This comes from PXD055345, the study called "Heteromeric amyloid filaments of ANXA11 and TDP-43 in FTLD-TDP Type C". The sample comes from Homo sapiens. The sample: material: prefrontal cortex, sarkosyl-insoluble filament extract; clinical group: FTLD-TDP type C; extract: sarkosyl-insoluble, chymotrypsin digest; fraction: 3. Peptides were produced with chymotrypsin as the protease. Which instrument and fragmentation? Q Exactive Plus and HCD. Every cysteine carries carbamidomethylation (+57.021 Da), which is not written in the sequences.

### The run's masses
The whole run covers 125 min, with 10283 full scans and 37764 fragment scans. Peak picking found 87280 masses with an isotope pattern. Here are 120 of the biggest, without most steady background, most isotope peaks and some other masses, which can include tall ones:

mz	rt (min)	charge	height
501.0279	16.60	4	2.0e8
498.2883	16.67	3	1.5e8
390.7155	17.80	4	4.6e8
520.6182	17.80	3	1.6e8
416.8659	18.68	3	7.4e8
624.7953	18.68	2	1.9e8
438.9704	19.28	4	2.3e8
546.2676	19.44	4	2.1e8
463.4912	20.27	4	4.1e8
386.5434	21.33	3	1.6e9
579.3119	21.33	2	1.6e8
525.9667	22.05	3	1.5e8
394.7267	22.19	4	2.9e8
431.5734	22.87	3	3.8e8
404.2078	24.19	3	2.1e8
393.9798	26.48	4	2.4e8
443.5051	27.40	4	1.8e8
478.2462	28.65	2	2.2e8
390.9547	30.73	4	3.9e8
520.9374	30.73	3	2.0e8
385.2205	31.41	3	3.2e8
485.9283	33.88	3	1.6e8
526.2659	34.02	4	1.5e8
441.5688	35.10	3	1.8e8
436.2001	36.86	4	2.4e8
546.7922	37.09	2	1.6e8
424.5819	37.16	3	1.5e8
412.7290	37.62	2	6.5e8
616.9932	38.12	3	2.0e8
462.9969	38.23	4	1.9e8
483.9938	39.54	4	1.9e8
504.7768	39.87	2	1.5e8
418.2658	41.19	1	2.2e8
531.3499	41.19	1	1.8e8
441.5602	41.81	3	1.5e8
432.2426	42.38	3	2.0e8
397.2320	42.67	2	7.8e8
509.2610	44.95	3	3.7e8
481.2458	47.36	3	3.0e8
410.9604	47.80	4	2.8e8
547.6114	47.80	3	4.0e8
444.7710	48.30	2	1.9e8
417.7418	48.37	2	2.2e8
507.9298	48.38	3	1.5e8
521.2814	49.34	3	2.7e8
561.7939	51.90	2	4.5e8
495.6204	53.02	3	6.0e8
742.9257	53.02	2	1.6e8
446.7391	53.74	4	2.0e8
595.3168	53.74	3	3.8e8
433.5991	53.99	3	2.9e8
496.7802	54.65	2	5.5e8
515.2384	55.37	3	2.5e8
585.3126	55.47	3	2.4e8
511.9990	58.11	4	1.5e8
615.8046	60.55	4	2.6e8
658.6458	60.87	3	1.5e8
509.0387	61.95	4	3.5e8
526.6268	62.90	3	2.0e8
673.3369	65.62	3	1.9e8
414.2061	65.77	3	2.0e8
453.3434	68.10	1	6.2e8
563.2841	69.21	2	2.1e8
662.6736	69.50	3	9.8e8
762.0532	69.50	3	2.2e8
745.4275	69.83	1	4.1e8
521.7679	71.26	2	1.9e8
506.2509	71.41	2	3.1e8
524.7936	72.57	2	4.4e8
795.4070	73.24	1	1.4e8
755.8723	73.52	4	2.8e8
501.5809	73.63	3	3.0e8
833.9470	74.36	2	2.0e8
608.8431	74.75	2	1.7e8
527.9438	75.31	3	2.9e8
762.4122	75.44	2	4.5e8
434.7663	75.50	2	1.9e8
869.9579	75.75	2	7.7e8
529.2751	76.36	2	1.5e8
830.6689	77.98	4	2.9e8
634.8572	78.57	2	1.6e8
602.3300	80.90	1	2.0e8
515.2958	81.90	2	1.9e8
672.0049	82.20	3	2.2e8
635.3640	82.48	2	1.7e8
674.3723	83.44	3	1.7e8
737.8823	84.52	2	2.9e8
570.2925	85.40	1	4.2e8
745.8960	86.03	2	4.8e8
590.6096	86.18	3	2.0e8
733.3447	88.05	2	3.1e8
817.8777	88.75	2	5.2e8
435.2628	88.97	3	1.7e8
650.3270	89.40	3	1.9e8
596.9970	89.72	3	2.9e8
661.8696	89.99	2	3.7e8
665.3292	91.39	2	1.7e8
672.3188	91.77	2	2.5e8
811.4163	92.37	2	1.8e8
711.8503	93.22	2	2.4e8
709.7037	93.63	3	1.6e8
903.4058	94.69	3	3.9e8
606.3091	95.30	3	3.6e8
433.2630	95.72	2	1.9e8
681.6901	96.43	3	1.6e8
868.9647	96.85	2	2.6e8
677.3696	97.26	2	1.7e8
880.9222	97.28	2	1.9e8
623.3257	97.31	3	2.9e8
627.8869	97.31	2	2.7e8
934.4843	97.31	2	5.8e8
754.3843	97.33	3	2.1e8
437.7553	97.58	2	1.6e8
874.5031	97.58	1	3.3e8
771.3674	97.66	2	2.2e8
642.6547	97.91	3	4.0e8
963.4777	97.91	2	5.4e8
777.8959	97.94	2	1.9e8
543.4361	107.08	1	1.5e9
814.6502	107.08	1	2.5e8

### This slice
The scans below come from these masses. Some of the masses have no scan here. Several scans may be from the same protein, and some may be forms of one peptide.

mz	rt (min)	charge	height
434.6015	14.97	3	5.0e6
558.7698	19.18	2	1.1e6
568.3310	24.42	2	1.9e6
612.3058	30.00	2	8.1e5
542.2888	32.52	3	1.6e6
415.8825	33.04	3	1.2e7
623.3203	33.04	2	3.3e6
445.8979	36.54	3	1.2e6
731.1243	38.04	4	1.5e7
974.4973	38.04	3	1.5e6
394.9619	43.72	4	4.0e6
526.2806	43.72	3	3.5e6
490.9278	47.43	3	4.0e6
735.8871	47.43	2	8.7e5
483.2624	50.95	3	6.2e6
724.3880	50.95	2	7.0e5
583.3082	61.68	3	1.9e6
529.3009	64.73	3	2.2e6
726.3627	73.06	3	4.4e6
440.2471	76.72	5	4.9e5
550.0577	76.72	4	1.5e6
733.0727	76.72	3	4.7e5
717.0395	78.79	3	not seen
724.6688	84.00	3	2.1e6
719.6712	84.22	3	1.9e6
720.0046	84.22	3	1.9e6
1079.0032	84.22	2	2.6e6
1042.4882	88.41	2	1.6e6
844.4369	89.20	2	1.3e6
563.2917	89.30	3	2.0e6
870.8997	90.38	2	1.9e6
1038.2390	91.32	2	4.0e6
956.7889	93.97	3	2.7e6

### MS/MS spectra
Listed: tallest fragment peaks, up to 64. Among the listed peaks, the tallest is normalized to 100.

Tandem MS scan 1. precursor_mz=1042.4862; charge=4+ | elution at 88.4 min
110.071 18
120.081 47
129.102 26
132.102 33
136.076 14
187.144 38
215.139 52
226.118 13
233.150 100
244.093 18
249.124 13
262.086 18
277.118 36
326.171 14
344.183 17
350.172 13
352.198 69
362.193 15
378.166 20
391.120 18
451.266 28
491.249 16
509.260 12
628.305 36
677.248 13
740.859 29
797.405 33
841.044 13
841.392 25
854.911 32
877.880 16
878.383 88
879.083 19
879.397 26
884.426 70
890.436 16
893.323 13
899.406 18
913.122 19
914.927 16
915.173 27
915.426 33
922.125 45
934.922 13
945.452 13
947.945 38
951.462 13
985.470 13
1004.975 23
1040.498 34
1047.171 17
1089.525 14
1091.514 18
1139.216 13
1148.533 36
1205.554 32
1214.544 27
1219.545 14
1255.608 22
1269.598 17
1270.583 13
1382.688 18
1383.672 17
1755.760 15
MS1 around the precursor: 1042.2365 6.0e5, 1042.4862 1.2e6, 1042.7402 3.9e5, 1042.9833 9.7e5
Candidate: TIHVCQTRVCPQIDADNATDNKIISESAQM[Oxidation]NEFETL isolated at M+2 [55%] / TIHVCQTRVCPQIDADNATDNKIISESAQM[Oxidation]N[Deamidated]EFETL isolated at M+1 [30%] / TIHVCQTRVCPQIDADNATDNKIISESAQ[Deamidated]M[Oxidation]NEFETL isolated at M+1 [10%]
The 1 Da shift has two readings: isotope or deamidation.
Ions assigned, assuming the first: immonium H (110.071), immonium F (120.081), y(1) (132.102), a(2) (187.144), b(2) (215.139), int. PQ (226.118), y(2) (233.150), int. NE (244.093), int. EF-CO (249.124), int. M[Oxidation]N (262.086), int. EF (277.118), y(3)-H2O (344.183), b(3) (352.198), y(3) (362.193), int. FET (378.166), b(4) (451.266), y(4)-H2O (491.249), y(4) (509.260), b(10)^2 (628.305), b(12)^2 (740.859), b(13)^2 (797.405), b(14)^2 (854.911), b(23)^3 (884.426), b(15)^2 (890.436), b(24)^3 (922.125), b(16)^2 (947.945), b(17)^2 (1004.975), b(18)^2 (1040.498), b(29)^3 (1089.525), b(20)^2 (1148.533), b(21)^2 (1205.554), b(10) (1255.608), b(22)^2 (1269.598), b(24)^2 (1382.688)

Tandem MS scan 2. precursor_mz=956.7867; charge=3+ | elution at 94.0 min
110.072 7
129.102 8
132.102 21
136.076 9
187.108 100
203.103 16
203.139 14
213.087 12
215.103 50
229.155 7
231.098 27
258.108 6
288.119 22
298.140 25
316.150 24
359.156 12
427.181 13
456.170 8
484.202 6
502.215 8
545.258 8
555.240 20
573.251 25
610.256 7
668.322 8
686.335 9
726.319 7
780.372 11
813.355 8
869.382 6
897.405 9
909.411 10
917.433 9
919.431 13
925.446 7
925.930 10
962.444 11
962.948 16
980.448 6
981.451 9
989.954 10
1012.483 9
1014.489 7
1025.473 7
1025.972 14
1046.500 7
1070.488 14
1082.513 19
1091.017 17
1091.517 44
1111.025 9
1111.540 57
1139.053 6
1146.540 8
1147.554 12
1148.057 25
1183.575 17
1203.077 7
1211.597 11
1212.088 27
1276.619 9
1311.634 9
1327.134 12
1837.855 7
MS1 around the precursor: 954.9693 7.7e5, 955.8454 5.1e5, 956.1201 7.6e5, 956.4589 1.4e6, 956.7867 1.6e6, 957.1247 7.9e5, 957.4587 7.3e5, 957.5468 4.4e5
Candidate: DVTEGALGTVSPTHN[Deamidated]FEPPHYDGIEAL isolated at M+1 [90%]
Ions assigned: immonium H (110.072), y(1) (132.102), immonium Y (136.076), a(2) (187.108), int. TE-CO (203.103), y(2) (203.139), int. TE-H2O (213.087), b(2) (215.103), int. TE (231.098), int. EGA (258.108), int. TEG (288.119), b(3)-H2O (298.140), b(3) (316.150), int. TEGA (359.156), b(4)-H2O (427.181), b(5)-H2O (484.202), b(5) (502.215), a(6) (545.258), b(6)-H2O (555.240), b(6) (573.251), b(7)-H2O (668.322), b(7) (686.335), y(7) (780.372), y(8) (917.433), y(16)^2 (919.431), b(10)-H2O (925.446), y(17)^2 (962.948), y(18)^2 (1012.483), y(9) (1014.489), y(20)-H2O^2 (1082.513), y(20)^2 (1091.517), y(10) (1111.540), y(21)-H2O^2 (1139.053), y(21)^2 (1148.057), y(22)^2 (1183.575), y(23)-H2O^2 (1203.077), y(23)^2 (1212.088), y(24)^2 (1276.619), y(25)^2 (1327.134), y(16) (1837.855)

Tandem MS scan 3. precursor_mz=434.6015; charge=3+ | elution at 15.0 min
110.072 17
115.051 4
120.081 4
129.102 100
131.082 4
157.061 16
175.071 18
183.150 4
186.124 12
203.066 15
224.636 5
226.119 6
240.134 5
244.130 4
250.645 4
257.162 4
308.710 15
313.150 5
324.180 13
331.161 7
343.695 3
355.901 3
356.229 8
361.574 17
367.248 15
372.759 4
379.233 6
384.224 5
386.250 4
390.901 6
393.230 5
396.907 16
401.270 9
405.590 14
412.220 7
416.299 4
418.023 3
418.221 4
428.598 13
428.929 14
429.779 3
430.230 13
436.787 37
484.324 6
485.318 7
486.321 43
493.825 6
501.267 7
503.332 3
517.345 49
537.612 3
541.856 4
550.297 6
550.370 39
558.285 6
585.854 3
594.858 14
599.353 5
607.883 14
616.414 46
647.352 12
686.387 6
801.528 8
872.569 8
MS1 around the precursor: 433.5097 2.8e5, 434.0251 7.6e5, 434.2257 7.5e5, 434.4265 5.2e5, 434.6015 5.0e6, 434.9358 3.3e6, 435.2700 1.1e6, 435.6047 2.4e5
Candidate: SDKVAGKVTRKL [99%]
Ions assigned: a(2) (175.071), int. GK (186.124), b(2) (203.066), int. DK (244.130), int. AGK (257.162), y(5)^2 (308.710), b(3)-H2O (313.150), b(3) (331.161), b(7)^2 (343.695), int. KVAG (356.229), y(10)^3 (367.248), y(6)^2 (372.759), b(8)-H2O^2 (384.224), int. TRK (386.250), b(8)^2 (393.230), y(7)^2 (401.270), y(11)^3 (405.590), b(4)-H2O (412.220), y(3) (416.299), precursor-H2O^3 (428.598), precursor-NH3^3 (428.929), b(4) (430.230), y(8)^2 (436.787), int. KVTR (485.318), y(9)^2 (486.321), b(5) (501.267), y(4) (517.345), y(10)-NH3^2 (541.856), y(10)^2 (550.370), b(6) (558.285), b(11)^2 (585.854), y(11)^2 (607.883), y(5) (616.414), b(7) (686.387), y(7) (801.528), y(8) (872.569)

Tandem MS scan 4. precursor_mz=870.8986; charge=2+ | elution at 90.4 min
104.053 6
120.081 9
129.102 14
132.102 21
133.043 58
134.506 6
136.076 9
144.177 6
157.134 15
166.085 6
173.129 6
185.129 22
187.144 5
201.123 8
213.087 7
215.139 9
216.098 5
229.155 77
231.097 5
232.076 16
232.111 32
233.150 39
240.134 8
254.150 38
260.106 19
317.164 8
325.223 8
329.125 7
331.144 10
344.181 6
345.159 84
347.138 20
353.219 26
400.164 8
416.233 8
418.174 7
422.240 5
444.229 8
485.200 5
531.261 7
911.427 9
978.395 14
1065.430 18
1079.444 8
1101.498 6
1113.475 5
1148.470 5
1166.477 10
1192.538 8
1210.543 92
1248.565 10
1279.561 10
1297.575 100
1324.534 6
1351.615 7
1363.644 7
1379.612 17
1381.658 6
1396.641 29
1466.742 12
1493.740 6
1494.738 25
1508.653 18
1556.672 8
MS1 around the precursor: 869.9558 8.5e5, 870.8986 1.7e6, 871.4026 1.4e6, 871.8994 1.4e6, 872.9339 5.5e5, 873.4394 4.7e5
Candidate: IACVSPSDRDFMETL [99%]
Ions assigned: immonium M (104.053), immonium F (120.081), y(1) (132.102), immonium C(cam) (133.043), a(2) (157.134), b(2) (185.129), int. ET-H2O (213.087), y(2)-H2O (215.139), int. ET (231.097), int. AC (232.076), int. CV-CO (232.111), y(2) (233.150), int. CV (260.106), a(3) (317.164), int. ACV (331.144), y(3)-H2O (344.181), b(3) (345.159), int. CVS (347.138), a(4) (416.233), int. ACVS (418.174), b(4) (444.229), b(5) (531.261), y(7) (911.427), b(10) (1101.498), y(10)-H2O (1192.538), y(10) (1210.543), b(11) (1248.565), y(11)-H2O (1279.561), y(11) (1297.575), a(12) (1351.615), b(12) (1379.612), y(12) (1396.641), b(13) (1508.653), y(13) (1556.672)

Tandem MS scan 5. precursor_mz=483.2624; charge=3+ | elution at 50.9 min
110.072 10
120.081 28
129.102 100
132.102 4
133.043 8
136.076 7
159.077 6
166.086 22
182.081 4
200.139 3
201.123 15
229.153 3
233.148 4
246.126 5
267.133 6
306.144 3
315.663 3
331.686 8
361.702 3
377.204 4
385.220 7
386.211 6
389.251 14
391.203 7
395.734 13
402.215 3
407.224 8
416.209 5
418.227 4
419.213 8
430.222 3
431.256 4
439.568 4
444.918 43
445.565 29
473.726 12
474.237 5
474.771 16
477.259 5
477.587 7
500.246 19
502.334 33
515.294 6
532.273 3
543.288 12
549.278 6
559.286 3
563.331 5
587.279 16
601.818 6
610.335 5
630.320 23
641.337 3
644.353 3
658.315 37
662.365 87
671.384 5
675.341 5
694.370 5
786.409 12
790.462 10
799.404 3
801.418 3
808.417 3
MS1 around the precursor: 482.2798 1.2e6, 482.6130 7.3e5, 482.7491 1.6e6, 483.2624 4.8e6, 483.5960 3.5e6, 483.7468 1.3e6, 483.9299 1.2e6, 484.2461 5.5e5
Candidate: DIRDSAKCIRTL [99%]
Ions assigned: y(1) (132.102), immonium C(cam) (133.043), int. SA (159.077), int. AK (200.139), a(2) (201.123), y(2) (233.148), y(5)^2 (331.686), b(3) (385.220), y(3) (389.251), y(6)^2 (395.734), int. KCI (402.215), y(10)^3 (407.224), int. CIR (430.222), y(7)^2 (431.256), y(11)^3 (444.918), b(8)^2 (473.726), y(8)^2 (474.771), precursor-H2O^3 (477.259), precursor-NH3^3 (477.587), b(4) (500.246), y(4) (502.334), a(5) (559.286), b(5) (587.279), y(10)-NH3^2 (601.818), y(10)^2 (610.335), a(6) (630.320), y(5)-H2O (644.353), b(6) (658.315), y(5) (662.365), b(7) (786.409), y(6) (790.462)

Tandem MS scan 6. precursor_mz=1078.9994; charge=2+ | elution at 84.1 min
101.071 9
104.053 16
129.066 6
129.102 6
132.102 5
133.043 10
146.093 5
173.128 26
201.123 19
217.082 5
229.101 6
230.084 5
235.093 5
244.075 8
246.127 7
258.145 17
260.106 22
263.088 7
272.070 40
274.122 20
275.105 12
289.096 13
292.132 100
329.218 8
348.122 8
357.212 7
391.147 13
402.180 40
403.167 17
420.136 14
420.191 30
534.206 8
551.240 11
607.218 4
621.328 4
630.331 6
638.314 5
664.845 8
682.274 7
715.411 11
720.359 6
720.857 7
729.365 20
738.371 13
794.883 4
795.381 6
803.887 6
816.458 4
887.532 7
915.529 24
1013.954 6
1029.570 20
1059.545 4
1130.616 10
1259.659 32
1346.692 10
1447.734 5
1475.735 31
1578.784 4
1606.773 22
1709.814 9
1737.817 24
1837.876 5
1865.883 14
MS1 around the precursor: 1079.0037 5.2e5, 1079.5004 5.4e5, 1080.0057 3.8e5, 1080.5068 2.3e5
Candidate: TVGVTTRTVNTESEMMQCL [99%]
Ions assigned: immonium Q (101.071), immonium M (104.053), y(1) (132.102), immonium C(cam) (133.043), a(2) (173.128), b(2) (201.123), int. ES (217.082), int. MM-CO (235.093), b(3) (258.145), int. MQ (260.106), int. MM (263.088), y(2)-H2O (274.122), int. QC (289.096), y(2) (292.132), a(4) (329.218), int. SEM (348.122), b(4) (357.212), int. MMQ (391.147), y(3)-H2O (402.180), y(3)-NH3 (403.167), int. MQC (420.136), y(3) (420.191), y(4)-NH3 (534.206), b(12)-H2O^2 (621.328), b(12)^2 (630.331), b(13)-H2O^2 (664.845), y(5) (682.274), b(7) (715.411), b(14)-H2O^2 (729.365), b(14)^2 (738.371), b(15)-H2O^2 (794.883), b(15)-NH3^2 (795.381), b(15)^2 (803.887), b(8) (816.458), a(9) (887.532), b(9) (915.529), b(10) (1029.570), b(11) (1130.616), b(12) (1259.659), b(13) (1346.692), a(14) (1447.734), b(14) (1475.735), a(15) (1578.784), b(15) (1606.773), a(16) (1709.814), b(16) (1737.817), a(17) (1837.876), b(17) (1865.883)

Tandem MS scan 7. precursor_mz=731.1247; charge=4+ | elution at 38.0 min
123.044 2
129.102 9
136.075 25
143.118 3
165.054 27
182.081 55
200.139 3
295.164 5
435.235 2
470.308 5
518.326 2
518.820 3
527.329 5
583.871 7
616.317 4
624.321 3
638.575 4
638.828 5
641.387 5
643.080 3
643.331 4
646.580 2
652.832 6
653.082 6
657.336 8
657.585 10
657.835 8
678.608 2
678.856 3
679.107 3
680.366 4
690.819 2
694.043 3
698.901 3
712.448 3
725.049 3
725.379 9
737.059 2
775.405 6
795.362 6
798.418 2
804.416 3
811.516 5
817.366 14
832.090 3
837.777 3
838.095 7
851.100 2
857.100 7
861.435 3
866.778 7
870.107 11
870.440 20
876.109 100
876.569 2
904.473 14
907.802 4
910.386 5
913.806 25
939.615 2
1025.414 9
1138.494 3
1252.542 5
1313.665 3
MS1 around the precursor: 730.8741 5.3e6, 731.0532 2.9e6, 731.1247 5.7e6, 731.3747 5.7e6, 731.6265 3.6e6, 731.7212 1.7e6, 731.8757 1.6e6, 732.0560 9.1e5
Candidate: DTTRDIDAKSKKSNIRIHEDSTGGIY isolated at M+1 [90%]
Ions assigned: immonium Y (136.075), y(1) (182.081), int. AK (200.139), y(2) (295.164), b(11)^2 (616.317), b(12)^2 (680.366), b(18)^3 (694.043), b(19)^3 (737.059), b(20)^3 (775.405), b(21)^3 (804.416), b(7) (817.366), b(22)^3 (838.095), b(23)^3 (857.100), b(24)^3 (876.109), b(25)^3 (913.806), b(24)^2 (1313.665)

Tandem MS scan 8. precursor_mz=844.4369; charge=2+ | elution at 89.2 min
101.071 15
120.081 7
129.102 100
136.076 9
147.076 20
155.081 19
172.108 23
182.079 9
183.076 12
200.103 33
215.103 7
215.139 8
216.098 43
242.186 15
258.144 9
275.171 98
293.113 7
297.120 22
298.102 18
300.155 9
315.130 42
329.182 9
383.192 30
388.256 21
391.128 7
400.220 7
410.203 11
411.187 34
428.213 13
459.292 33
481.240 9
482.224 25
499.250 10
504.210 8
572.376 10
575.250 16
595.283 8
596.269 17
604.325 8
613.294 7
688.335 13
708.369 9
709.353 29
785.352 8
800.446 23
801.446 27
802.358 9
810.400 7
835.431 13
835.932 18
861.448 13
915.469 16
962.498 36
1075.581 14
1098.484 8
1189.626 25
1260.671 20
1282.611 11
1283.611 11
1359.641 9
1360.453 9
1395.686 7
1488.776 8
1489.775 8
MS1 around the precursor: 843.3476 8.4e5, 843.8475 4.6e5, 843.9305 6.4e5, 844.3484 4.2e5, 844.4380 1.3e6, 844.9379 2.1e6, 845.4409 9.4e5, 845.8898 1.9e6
Candidate: QADLANITCEIAIKQ [99%]
Ions assigned: a(1) (101.071), y(1) (147.076), a(2) (172.108), b(2)-NH3 (183.076), b(2) (200.103), int. IT (215.139), int. IK (242.186), y(2)-NH3 (258.144), y(2) (275.171), b(3)-H2O (297.120), b(3)-NH3 (298.102), int. ADL (300.155), b(3) (315.130), int. NIT (329.182), y(3) (388.256), int. TCE (391.128), a(4) (400.220), b(4)-H2O (410.203), b(4)-NH3 (411.187), b(4) (428.213), y(4) (459.292), b(5)-H2O (481.240), b(5)-NH3 (482.224), b(5) (499.250), int. ITCE (504.210), y(5) (572.376), b(6)-H2O (595.283), b(6)-NH3 (596.269), b(6) (613.294), b(7)-H2O (708.369), b(7)-NH3 (709.353), b(8)-NH3 (810.400), precursor-H2O^2 (835.431), precursor-NH3^2 (835.932), y(7) (861.448), y(8) (962.498), y(9) (1075.581), b(10)-H2O (1098.484), y(10) (1189.626), y(11) (1260.671), b(12)-H2O (1282.611), b(12)-H2O 13C (1283.611), b(13)-H2O (1395.686), y(13) (1488.776), y(13) 13C (1489.775)

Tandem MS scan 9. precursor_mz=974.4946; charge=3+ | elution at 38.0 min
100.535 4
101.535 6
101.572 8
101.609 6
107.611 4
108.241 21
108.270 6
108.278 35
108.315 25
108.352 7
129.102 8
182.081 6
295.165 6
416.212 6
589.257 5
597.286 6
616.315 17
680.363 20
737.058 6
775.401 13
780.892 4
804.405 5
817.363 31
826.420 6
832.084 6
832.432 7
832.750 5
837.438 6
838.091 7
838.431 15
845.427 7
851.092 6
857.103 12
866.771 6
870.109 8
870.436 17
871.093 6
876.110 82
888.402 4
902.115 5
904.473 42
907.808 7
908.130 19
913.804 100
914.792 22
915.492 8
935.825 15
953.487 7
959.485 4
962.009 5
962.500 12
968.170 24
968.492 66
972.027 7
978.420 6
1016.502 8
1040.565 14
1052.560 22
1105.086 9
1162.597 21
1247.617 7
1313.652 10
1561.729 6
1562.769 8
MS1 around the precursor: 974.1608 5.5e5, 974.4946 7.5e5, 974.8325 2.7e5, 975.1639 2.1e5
Candidate: DTTRDIDAKSKKSNIRIHEDSTGGIY isolated at M+1 [99%]
Ions assigned: y(1) (182.081), y(2) (295.165), b(5) (589.257), y(6) (597.286), b(11)^2 (616.315), b(12)^2 (680.363), b(14)^2 (780.892), b(7) (817.363), b(15)^2 (837.438), y(15)^2 (845.427), b(8) (888.402), b(16)^2 (915.492), y(25)^3 (935.825), precursor-H2O^3 (968.170), precursor-NH3^3 (968.492), b(17)^2 (972.027), y(9) (978.420), b(9) (1016.502), b(18)^2 (1040.565), y(19)^2 (1052.560), b(19)^2 (1105.086), b(20)^2 (1162.597), b(24)^2 (1313.652)

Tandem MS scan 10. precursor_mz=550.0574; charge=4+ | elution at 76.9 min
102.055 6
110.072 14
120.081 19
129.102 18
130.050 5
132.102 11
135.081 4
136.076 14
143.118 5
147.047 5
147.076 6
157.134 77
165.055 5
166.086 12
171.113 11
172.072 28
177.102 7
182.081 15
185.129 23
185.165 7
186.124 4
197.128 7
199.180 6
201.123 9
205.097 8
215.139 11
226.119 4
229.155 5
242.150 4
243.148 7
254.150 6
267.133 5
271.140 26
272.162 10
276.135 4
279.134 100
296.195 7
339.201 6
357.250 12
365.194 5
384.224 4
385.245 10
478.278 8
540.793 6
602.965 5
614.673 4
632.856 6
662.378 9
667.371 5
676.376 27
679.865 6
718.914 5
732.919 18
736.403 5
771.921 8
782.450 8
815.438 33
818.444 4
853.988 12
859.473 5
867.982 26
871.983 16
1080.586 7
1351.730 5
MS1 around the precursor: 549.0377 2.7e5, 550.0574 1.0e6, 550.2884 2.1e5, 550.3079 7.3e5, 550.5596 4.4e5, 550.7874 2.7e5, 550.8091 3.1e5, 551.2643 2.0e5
Candidate: ALGNVISALGDKSKRATHVPY [99%]
Ions assigned: immonium H (110.072), immonium Y (136.076), int. LG-CO (143.118), a(2) (157.134), int. LG (171.113), int. GN (172.072), y(1) (182.081), b(2) (185.129), int. VP (197.128), int. IS (201.123), b(3) (242.150), int. ISA-H2O (254.150), int. GNV (271.140), int. ISA (272.162), y(2) (279.134), int. LGNV (384.224), int. ISAL (385.245), y(17)^3 (614.673), y(12)^2 (679.865), y(13)^2 (736.403), y(14)^2 (771.921), b(16)-H2O^2 (782.450), y(15)^2 (815.438), y(16)^2 (871.983)

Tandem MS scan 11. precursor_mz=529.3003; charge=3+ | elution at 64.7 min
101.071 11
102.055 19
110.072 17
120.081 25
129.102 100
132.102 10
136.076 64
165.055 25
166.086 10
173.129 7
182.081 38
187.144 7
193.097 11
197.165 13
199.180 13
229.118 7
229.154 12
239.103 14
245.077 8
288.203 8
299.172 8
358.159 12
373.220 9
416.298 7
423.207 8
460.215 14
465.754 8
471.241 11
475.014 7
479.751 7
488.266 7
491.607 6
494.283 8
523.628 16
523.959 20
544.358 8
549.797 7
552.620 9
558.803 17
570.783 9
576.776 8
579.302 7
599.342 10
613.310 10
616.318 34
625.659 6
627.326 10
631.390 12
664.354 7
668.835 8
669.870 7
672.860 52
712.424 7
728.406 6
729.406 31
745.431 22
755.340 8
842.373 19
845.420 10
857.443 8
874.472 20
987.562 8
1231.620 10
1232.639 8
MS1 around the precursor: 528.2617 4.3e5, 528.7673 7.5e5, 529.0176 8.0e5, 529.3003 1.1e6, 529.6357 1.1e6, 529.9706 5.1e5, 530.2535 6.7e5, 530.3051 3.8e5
Candidate: KLIDELENSQKRL [99%]
Ions assigned: immonium Q (101.071), immonium E (102.055), y(1) (132.102), y(2) (288.203), int. IDE (358.159), y(6)^2 (373.220), y(3) (416.298), y(8)^2 (494.283), precursor-NH3^3 (523.628), precursor-NH3^3 13C (523.959), y(4) (544.358), y(9)-H2O^2 (549.797), y(9)^2 (558.803), b(5) (599.342), y(10)^2 (616.318), y(5) (631.390), y(11)-NH3^2 (664.354), y(11)^2 (672.860), b(6) (712.424), y(6)-NH3 (728.406), y(12)^2 (729.406), y(6) (745.431), y(7)-NH3 (857.443), y(7) (874.472), y(8) (987.562), y(10) (1231.620)

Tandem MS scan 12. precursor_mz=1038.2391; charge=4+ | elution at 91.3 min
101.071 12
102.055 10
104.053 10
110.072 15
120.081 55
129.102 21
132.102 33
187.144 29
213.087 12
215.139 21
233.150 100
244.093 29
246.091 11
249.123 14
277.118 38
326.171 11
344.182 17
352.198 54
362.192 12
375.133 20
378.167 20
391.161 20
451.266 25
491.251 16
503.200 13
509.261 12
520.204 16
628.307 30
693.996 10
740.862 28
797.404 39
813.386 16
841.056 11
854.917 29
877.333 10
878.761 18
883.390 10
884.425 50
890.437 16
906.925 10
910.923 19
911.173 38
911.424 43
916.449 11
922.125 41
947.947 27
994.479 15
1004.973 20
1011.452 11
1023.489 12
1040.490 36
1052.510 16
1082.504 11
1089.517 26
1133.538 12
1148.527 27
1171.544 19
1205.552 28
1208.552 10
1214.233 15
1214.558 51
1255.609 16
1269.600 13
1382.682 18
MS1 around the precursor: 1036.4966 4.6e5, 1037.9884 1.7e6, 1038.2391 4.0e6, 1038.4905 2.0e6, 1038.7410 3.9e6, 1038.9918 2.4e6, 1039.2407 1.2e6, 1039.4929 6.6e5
Candidate: TIHVCQTRVCPQIDADNATDNKIISESAQMNEFETL isolated at M+1 [98%]
Ions assigned: immonium Q (101.071), immonium E (102.055), immonium M (104.053), immonium H (110.072), immonium F (120.081), y(1) (132.102), a(2) (187.144), b(2) (215.139), y(2) (233.150), int. NE (244.093), int. MN (246.091), int. EF-CO (249.123), int. EF (277.118), y(3)-H2O (344.182), b(3) (352.198), y(3) (362.192), int. MNE (375.133), int. FET (378.167), int. NEF (391.161), b(4) (451.266), y(4)-H2O (491.251), y(4) (509.261), int. NEFE (520.204), b(10)^2 (628.307), b(18)^3 (693.996), b(12)^2 (740.862), b(13)^2 (797.404), b(14)^2 (854.917), y(7) (883.390), b(23)^3 (884.425), b(15)^2 (890.437), b(24)^3 (922.125), b(16)^2 (947.947), b(17)^2 (1004.973), y(8) (1011.452), b(18)^2 (1040.490), b(19)-NH3^2 (1082.504), b(29)^3 (1089.517), b(20)^2 (1148.527), b(21)^2 (1205.552), b(32)^3 (1214.233), b(32)^3 13C (1214.558), b(10) (1255.609), b(22)^2 (1269.600), b(24)^2 (1382.682)

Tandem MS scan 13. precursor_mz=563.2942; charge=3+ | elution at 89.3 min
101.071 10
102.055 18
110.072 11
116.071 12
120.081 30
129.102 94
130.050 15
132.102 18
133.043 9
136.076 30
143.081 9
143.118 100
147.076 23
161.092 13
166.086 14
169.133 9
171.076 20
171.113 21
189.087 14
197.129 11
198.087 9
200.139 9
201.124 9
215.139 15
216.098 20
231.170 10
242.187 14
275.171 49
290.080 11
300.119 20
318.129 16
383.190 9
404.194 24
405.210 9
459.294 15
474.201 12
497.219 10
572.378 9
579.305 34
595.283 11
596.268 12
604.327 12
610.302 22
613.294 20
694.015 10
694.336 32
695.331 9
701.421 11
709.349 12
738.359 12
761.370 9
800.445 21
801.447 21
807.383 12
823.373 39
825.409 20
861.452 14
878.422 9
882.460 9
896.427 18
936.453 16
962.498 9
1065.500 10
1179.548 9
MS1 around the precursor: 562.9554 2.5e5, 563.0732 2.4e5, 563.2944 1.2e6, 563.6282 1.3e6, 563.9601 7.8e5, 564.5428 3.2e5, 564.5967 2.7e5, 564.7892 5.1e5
The same neutral mass as scan 8, in a different charge state and at about the same time. Recurring here: that scan's b(6), y(1), y(2), y(4), y(5), y(7) and y(8).
Candidate: QADLANITCEIAIKQ [99%]
Ions assigned: a(1) (101.071), immonium E (102.055), y(1)-NH3 (130.050), immonium C(cam) (133.043), y(1) (147.076), y(2) (275.171), y(4) (459.294), y(5) (572.378), b(6)-H2O (595.283), b(6)-NH3 (596.268), b(6) (613.294), y(6) (701.421), b(7)-NH3 (709.349), y(7) (861.452), y(8) (962.498)

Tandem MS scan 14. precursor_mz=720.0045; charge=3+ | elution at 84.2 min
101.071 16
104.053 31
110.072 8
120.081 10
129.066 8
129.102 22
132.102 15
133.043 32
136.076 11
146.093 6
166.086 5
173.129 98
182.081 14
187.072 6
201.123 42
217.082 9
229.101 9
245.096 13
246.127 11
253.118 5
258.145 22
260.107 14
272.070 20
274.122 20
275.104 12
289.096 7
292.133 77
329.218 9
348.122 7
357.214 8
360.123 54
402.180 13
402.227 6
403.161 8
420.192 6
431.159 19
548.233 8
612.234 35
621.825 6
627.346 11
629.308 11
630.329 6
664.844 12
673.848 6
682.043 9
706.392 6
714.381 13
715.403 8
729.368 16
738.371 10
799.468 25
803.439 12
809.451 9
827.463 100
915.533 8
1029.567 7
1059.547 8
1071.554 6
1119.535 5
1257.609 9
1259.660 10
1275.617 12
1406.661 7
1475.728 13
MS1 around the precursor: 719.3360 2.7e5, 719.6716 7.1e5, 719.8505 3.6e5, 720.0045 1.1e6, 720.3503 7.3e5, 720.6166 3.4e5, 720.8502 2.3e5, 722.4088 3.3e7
Candidate: TVGVTTRTVNTESEMMQCL isolated at M+1 [99%]
Ions assigned: immonium Q (101.071), immonium M (104.053), y(1) (132.102), immonium C(cam) (133.043), a(2) (173.129), b(2) (201.123), b(3) (258.145), y(2)-H2O (274.122), y(2) (292.133), a(4) (329.218), int. SEM (348.122), b(4) (357.214), y(3)-H2O (402.180), y(3)-NH3 (403.161), y(3) (420.192), b(12)-NH3^2 (621.825), b(12)^2 (630.329), b(13)-H2O^2 (664.844), b(13)^2 (673.848), b(7) (715.403), b(14)-H2O^2 (729.368), b(14)^2 (738.371), b(9) (915.533), b(10) (1029.567), b(12) (1259.660), b(14) (1475.728)

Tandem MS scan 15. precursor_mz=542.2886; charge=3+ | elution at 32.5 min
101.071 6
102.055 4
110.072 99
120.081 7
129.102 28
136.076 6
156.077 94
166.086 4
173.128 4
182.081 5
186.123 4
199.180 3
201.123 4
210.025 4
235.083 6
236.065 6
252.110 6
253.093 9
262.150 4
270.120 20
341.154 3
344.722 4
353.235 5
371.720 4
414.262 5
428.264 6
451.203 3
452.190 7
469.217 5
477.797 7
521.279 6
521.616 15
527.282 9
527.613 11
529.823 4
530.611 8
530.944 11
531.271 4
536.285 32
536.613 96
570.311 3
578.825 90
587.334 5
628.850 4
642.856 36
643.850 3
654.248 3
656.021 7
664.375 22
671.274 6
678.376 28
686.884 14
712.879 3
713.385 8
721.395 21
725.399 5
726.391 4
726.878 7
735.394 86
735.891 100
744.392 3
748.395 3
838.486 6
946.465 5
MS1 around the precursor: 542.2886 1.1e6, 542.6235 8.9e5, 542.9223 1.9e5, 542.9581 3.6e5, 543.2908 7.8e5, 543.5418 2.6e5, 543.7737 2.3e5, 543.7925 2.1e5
Candidate: RSRITQLVSDQANH [99%]
Ions assigned: immonium Q (101.071), immonium H (110.072), y(1) (156.077), y(2)-H2O (252.110), y(2)-NH3 (253.093), y(2) (270.120), y(3) (341.154), b(6)^2 (371.720), b(7)^2 (428.264), y(4)-H2O (451.203), y(4)-NH3 (452.190), y(4) (469.217), b(8)^2 (477.797), precursor-H2O^3 (536.285), precursor-NH3^3 (536.613), b(10)-NH3^2 (570.311), b(10)^2 (578.825), b(11)^2 (642.856), y(6)-NH3 (654.248), y(6) (671.274), b(12)^2 (678.376), b(6)-NH3 (725.399), b(13)-H2O^2 (726.391), b(13)-NH3^2 (726.878), b(13)^2 (735.394), b(13)^2 13C (735.891), b(7)-NH3 (838.486)

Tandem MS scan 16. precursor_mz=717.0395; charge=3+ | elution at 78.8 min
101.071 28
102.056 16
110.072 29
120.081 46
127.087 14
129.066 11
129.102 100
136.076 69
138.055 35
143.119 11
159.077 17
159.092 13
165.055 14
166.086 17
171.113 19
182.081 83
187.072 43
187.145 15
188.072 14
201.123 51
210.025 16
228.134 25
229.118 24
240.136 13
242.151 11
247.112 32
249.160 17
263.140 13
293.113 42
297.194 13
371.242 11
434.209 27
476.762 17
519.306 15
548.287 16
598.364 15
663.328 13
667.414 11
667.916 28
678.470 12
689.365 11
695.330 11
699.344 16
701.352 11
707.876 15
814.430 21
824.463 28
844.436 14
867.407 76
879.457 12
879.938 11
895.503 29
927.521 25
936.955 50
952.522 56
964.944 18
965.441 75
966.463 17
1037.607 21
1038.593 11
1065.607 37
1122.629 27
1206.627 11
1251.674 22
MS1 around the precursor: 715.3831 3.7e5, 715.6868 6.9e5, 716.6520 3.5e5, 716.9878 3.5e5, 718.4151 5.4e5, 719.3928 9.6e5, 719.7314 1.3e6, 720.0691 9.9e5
Candidate: DLTQKDLLQQVPNAHKDW [90%]
Ions assigned: immonium Q (101.071), immonium H (110.072), immonium W (159.092), a(2) (201.123), b(2) (229.118), y(7)^2 (434.209), b(6) (701.352), b(7) (814.430), y(7) (867.407), b(8) (927.521), y(8) (966.463)

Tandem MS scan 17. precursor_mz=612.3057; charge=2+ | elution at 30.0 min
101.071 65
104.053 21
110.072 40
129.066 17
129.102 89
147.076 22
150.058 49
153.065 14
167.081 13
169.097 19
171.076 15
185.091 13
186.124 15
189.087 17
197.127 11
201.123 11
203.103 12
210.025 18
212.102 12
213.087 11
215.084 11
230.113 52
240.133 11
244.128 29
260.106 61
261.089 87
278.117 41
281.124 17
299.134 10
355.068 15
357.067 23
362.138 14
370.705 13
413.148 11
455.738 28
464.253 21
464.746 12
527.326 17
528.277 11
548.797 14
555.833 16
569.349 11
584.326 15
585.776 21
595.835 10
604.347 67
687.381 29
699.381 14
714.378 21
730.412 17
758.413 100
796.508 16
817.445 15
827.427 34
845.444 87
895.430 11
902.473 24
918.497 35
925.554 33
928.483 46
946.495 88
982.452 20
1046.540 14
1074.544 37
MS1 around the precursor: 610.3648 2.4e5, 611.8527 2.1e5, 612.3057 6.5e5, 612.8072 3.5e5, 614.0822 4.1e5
Candidate: GALSRTTASTQM [99%]
Ions assigned: a(2) (101.071), immonium M (104.053), b(2) (129.066), y(1) (150.058), int. ST-H2O (171.076), int. TT-H2O (185.091), int. ST (189.087), int. LS (201.123), int. TT (203.103), int. TQ-H2O (212.102), int. TQ (230.113), y(2)-H2O (260.106), y(2)-NH3 (261.089), y(2) (278.117), y(3)-NH3 (362.138), b(8)-H2O^2 (370.705), b(10)-H2O^2 (464.746), b(7) (687.381), b(8) (758.413), a(9) (817.445), b(9)-H2O (827.427), b(9) (845.444), y(8) (895.430), a(10) (918.497), b(10)-H2O (928.483), b(10) (946.495), y(9) (982.452), b(11) (1074.544)

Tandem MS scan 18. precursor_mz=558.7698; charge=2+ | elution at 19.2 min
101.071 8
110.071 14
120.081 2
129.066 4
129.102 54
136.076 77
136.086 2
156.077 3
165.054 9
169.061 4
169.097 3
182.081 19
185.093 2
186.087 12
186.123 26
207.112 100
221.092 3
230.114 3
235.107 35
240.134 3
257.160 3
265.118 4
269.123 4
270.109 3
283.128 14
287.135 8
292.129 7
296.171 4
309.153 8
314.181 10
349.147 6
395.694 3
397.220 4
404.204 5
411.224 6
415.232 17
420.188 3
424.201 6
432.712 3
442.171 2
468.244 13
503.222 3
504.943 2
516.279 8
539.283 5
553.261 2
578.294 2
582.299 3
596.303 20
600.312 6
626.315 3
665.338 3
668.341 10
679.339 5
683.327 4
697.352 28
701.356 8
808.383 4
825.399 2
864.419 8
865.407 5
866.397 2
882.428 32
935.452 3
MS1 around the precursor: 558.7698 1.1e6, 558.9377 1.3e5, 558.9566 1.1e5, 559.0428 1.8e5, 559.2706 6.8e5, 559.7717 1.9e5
Candidate: AYGQTGAGKTY [99%]
Ions assigned: immonium Q (101.071), int. GA (129.066), immonium Y (136.076), y(1) (182.081), int. GQ (186.087), int. GK (186.123), a(2) (207.112), int. YG (221.092), int. QT (230.114), b(2) (235.107), int. AGK (257.160), y(2)-H2O (265.118), int. GQT-H2O (269.123), y(2) (283.128), int. GQT (287.135), b(3) (292.129), int. GAGK (314.181), y(8)-H2O^2 (404.204), y(3) (411.224), b(4) (420.188), y(9)-H2O^2 (432.712), y(4) (468.244), b(5)-H2O (503.222), y(5) (539.283), y(6)-H2O (578.294), y(6) (596.303), y(7)-H2O (679.339), y(7) (697.352), y(8)-NH3 (808.383), y(9)-H2O (864.419), y(9)-NH3 (865.407), y(9) (882.428), b(10) (935.452)

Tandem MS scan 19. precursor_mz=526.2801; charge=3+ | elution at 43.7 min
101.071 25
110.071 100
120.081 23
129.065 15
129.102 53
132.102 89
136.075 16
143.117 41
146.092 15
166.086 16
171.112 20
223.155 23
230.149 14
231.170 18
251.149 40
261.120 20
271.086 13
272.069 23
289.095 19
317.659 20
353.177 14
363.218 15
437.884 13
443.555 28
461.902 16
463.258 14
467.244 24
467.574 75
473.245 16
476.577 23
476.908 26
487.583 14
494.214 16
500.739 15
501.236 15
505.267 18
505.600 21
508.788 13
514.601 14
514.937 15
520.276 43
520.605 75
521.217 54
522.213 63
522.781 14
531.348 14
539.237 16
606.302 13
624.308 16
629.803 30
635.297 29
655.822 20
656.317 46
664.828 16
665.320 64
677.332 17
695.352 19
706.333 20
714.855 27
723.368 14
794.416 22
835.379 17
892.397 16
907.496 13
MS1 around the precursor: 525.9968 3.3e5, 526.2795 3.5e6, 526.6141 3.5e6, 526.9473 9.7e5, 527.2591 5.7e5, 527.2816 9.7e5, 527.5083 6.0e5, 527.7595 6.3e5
Candidate: QCIHIAEGHTKAVL [99%]
Ions assigned: a(1) (101.071), immonium H (110.071), y(1) (132.102), int. AV-CO (143.117), int. AV (171.112), int. IH-CO (223.155), int. TK (230.149), y(2) (231.170), int. IH (251.149), b(4)-H2O^2 (261.120), b(2)-H2O (271.086), b(2)-NH3 (272.069), b(2) (289.095), b(5)-H2O^2 (317.659), b(6)-H2O^2 (353.177), y(7)^2 (363.218), y(9)^2 (463.258), precursor-H2O^3 (520.276), precursor-NH3^3 (520.605), b(4)-NH3 (522.213), y(5) (531.348), b(4) (539.237), b(11)-NH3^2 (629.803), b(5)-NH3 (635.297), b(12)-H2O^2 (664.828), b(12)-NH3^2 (665.320), b(6)-NH3 (706.333), b(13)-NH3^2 (714.855), b(7)-NH3 (835.379), b(8)-NH3 (892.397), y(9)-H2O (907.496)

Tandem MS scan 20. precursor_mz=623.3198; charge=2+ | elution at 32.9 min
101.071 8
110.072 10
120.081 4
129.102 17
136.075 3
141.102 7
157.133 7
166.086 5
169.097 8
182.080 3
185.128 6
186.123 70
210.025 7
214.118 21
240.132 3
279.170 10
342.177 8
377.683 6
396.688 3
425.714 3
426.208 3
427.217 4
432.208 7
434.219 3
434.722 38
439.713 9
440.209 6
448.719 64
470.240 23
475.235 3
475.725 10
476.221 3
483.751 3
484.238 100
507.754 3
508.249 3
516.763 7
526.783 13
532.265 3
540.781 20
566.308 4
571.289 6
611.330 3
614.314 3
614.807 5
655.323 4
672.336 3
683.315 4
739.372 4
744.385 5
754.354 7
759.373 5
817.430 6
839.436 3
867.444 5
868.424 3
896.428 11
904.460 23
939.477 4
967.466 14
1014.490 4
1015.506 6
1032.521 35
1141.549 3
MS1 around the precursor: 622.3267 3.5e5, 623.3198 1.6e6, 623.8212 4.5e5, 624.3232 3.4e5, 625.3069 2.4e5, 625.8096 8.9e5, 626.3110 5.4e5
Candidate: NVQSSRSHAIF [99%]
Ions assigned: immonium Q (101.071), immonium H (110.072), immonium F (120.081), int. AI-CO (157.133), y(1) (166.086), int. AI (185.128), a(2) (186.123), b(2) (214.118), y(2) (279.170), b(3) (342.177), b(8)-H2O^2 (439.713), b(8)-NH3^2 (440.209), b(8)^2 (448.719), b(9)-H2O^2 (475.235), b(9)-NH3^2 (475.725), b(9)^2 (484.238), y(9)-H2O^2 (507.754), y(9)-NH3^2 (508.249), y(9)^2 (516.763), b(10)-NH3^2 (532.265), b(10)^2 (540.781), precursor-H2O^2 (614.314), precursor-NH3^2 (614.807), b(6) (672.336), b(7) (759.373), y(7) (817.430), b(8) (896.428), y(8) (904.460), a(9) (939.477), b(9) (967.466), y(9) (1032.521)

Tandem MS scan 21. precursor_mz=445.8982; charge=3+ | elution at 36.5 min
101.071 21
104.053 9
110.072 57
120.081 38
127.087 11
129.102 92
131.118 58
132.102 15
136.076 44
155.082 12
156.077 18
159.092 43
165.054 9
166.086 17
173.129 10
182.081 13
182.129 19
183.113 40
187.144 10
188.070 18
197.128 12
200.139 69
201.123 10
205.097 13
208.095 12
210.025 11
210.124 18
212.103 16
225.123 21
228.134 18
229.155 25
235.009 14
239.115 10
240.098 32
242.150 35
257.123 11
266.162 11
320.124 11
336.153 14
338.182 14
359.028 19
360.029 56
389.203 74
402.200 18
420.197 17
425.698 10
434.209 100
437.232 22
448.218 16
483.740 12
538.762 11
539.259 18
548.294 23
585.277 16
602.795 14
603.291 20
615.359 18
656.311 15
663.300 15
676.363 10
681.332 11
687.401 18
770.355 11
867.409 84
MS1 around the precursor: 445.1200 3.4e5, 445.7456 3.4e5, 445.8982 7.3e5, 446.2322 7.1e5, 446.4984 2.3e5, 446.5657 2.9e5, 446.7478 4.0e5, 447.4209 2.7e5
Candidate: LQQVPNAHKDW [99%]
Ions assigned: immonium Q (101.071), immonium H (110.072), immonium W (159.092), y(1) (205.097), b(2)-NH3 (225.123), b(2) (242.150), y(2) (320.124), int. PNAH (420.197), y(7)-NH3^2 (425.698), y(7)^2 (434.209), y(3) (448.218), y(8)^2 (483.740), y(9)-H2O^2 (538.762), y(9)-NH3^2 (539.259), int. PNAHK (548.294), y(4) (585.277), y(10)-H2O^2 (602.795), y(10)-NH3^2 (603.291), y(5) (656.311), y(6) (770.355), y(7) (867.409)

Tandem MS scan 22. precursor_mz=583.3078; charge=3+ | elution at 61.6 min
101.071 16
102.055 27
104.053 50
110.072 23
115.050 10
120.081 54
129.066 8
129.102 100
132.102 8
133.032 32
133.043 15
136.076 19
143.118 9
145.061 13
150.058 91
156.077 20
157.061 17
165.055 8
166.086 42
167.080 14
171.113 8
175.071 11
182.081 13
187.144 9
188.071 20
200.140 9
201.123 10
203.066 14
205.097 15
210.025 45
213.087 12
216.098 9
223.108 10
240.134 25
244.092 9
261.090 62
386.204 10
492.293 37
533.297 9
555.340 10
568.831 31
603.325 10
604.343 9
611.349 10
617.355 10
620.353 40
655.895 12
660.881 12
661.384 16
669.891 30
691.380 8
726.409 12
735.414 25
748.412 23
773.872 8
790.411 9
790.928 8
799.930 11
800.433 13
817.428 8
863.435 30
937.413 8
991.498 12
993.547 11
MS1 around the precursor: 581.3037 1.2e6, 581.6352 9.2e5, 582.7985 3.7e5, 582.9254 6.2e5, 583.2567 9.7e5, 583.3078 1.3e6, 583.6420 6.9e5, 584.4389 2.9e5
Candidate: EKQLKKLQQDVMEM [90%]
Ions assigned: immonium Q (101.071), a(1) (102.055), immonium M (104.053), y(1) (150.058), b(2)-H2O (240.134), y(2)-H2O (261.090), b(3) (386.204), b(10)-H2O^2 (611.349), b(10)^2 (620.353), b(11)-H2O^2 (660.881), b(11)-NH3^2 (661.384), b(11)^2 (669.891), b(12)-H2O^2 (726.409), b(12)^2 (735.414), b(13)-H2O^2 (790.928), b(13)^2 (799.930), b(13)^2 13C (800.433)

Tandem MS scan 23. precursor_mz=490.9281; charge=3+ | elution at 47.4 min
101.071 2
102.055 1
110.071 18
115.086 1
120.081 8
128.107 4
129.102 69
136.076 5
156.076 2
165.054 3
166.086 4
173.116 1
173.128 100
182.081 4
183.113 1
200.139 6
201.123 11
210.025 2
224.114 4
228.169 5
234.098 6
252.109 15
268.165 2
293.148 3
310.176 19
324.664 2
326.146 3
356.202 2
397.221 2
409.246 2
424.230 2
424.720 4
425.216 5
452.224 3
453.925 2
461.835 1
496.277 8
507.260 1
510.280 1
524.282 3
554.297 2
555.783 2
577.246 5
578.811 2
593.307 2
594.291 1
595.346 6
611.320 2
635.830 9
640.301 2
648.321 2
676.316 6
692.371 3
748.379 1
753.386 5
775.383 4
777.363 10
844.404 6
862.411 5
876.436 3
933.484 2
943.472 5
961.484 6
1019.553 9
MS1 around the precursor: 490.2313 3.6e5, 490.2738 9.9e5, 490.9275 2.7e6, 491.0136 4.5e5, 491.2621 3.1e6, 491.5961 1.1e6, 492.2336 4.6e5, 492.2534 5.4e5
Candidate: SLGGHPNNVVSVKY [99%]
Ions assigned: immonium H (110.071), immonium Y (136.076), a(2) (173.128), y(1) (182.081), b(2)-H2O (183.113), b(2) (201.123), int. VK (228.169), int. GGH (252.109), y(2)-NH3 (293.148), y(2) (310.176), int. PNN (326.146), y(3) (409.246), a(5) (424.230), int. PNNV (425.216), b(5) (452.224), y(4) (496.277), y(9)^2 (510.280), int. PNNVV (524.282), y(10)^2 (578.811), y(5) (595.346), y(12)^2 (635.830), y(13)^2 (692.371), b(8) (777.363), b(9) (876.436), y(9) (1019.553)

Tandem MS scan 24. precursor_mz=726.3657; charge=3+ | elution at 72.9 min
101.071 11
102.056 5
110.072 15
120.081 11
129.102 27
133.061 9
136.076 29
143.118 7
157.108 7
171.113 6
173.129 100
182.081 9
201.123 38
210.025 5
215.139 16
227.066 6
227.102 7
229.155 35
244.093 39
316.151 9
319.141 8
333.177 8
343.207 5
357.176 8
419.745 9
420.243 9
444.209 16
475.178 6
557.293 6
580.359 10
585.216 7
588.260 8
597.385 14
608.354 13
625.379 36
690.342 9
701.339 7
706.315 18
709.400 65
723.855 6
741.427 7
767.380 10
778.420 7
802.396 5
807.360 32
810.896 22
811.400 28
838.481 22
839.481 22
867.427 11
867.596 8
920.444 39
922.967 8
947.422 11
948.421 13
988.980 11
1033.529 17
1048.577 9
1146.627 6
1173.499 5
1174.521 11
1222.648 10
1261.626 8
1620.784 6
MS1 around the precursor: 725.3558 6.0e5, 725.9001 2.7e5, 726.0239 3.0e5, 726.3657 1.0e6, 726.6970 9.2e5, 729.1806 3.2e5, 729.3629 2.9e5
Candidate: TVDQISSGQDLIITGSKDHY [99%]
Ions assigned: immonium Q (101.071), immonium H (110.072), immonium Y (136.076), a(2) (173.129), y(1) (182.081), b(2) (201.123), int. IT (215.139), int. DQ (244.093), b(3) (316.151), y(2) (319.141), int. DQI (357.176), b(4) (444.209), b(5) (557.293), y(6) (706.315), y(14)^2 (767.380), y(7) (807.360), y(15)^2 (810.896), y(15)^2 13C (811.400), y(8) (920.444), y(18)^2 (988.980), y(9) (1033.529), y(15) (1620.784)

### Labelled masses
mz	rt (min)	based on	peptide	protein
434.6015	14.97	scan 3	SDKVAGKVTRKL	KIF21A
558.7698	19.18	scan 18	AYGQTGAGKTY	KIF21A (or a close relative)
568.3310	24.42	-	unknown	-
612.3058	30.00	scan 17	GALSRTTASTQM	KIF21A (or a close relative)
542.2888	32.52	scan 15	RSRITQLVSDQANH	KIF21A
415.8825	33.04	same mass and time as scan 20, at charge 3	NVQSSRSHAIF	KIF21A (or a close relative)
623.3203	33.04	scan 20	NVQSSRSHAIF	KIF21A (or a close relative)
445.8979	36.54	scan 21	LQQVPNAHKDW	KIF21A
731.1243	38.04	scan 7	DTTRDIDAKSKKSNIRIHEDSTGGIY isolated at M+1	KIF21A
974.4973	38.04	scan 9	DTTRDIDAKSKKSNIRIHEDSTGGIY isolated at M+1	KIF21A
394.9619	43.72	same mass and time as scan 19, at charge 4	QCIHIAEGHTKAVL	KIF21A
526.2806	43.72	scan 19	QCIHIAEGHTKAVL	KIF21A
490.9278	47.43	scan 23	SLGGHPNNVVSVKY	KIF21A
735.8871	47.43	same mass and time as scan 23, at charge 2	SLGGHPNNVVSVKY	KIF21A
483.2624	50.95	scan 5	DIRDSAKCIRTL	KIF21A (or a close relative)
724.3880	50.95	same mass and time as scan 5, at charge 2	DIRDSAKCIRTL	KIF21A (or a close relative)
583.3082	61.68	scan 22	EKQLKKLQQDVMEM	KIF21A
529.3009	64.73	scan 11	KLIDELENSQKRL	KIF21A
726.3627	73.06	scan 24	TVDQISSGQDLIITGSKDHY	KIF21A
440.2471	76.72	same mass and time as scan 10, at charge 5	ALGNVISALGDKSKRATHVPY	KIF21A
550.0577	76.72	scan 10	ALGNVISALGDKSKRATHVPY	KIF21A
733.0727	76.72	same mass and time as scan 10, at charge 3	ALGNVISALGDKSKRATHVPY	KIF21A
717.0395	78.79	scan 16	DLTQKDLLQQVPNAHKDW	KIF21A
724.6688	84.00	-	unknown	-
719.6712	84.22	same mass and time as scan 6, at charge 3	TVGVTTRTVNTESEMMQCL	KIF21A
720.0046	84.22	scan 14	TVGVTTRTVNTESEMMQCL isolated at M+1	KIF21A
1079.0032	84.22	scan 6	TVGVTTRTVNTESEMMQCL	KIF21A
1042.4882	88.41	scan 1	TIHVCQTRVCPQIDADNATDNKIISESAQM[Oxidation]NEFETL isolated at M+2 (uncertain)	KIF21A
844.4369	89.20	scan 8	QADLANITCEIAIKQ	KIF21A
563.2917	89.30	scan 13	QADLANITCEIAIKQ	KIF21A
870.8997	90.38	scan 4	IACVSPSDRDFMETL	KIF21A (or a close relative)
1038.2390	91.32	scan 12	TIHVCQTRVCPQIDADNATDNKIISESAQMNEFETL isolated at M+1	KIF21A
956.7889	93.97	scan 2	DVTEGALGTVSPTHN[Deamidated]FEPPHYDGIEAL isolated at M+1	KIF21A

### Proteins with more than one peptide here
- Scans 1, 2, 3, 4, 5, 6, 7, 8, 9, 10, 11, 12, 13, 14, 15, 16, 17, 18, 19, 20, 21, 22, 23 and 24: 20 peptides of Kinesin-like protein KIF21A (KIF21A, Q7Z4S6). These scans cover residues 86-96, 161-205, 208-266, 303-323, 345-359, 450-463, 644-671, 753-766, 841-852, 1338-1351, 1382-1395, 1414-1425, 1499-1518, 1523-1549 and 1569-1586 of its 1674 residues. 5 of the peptides could also come from a close relative.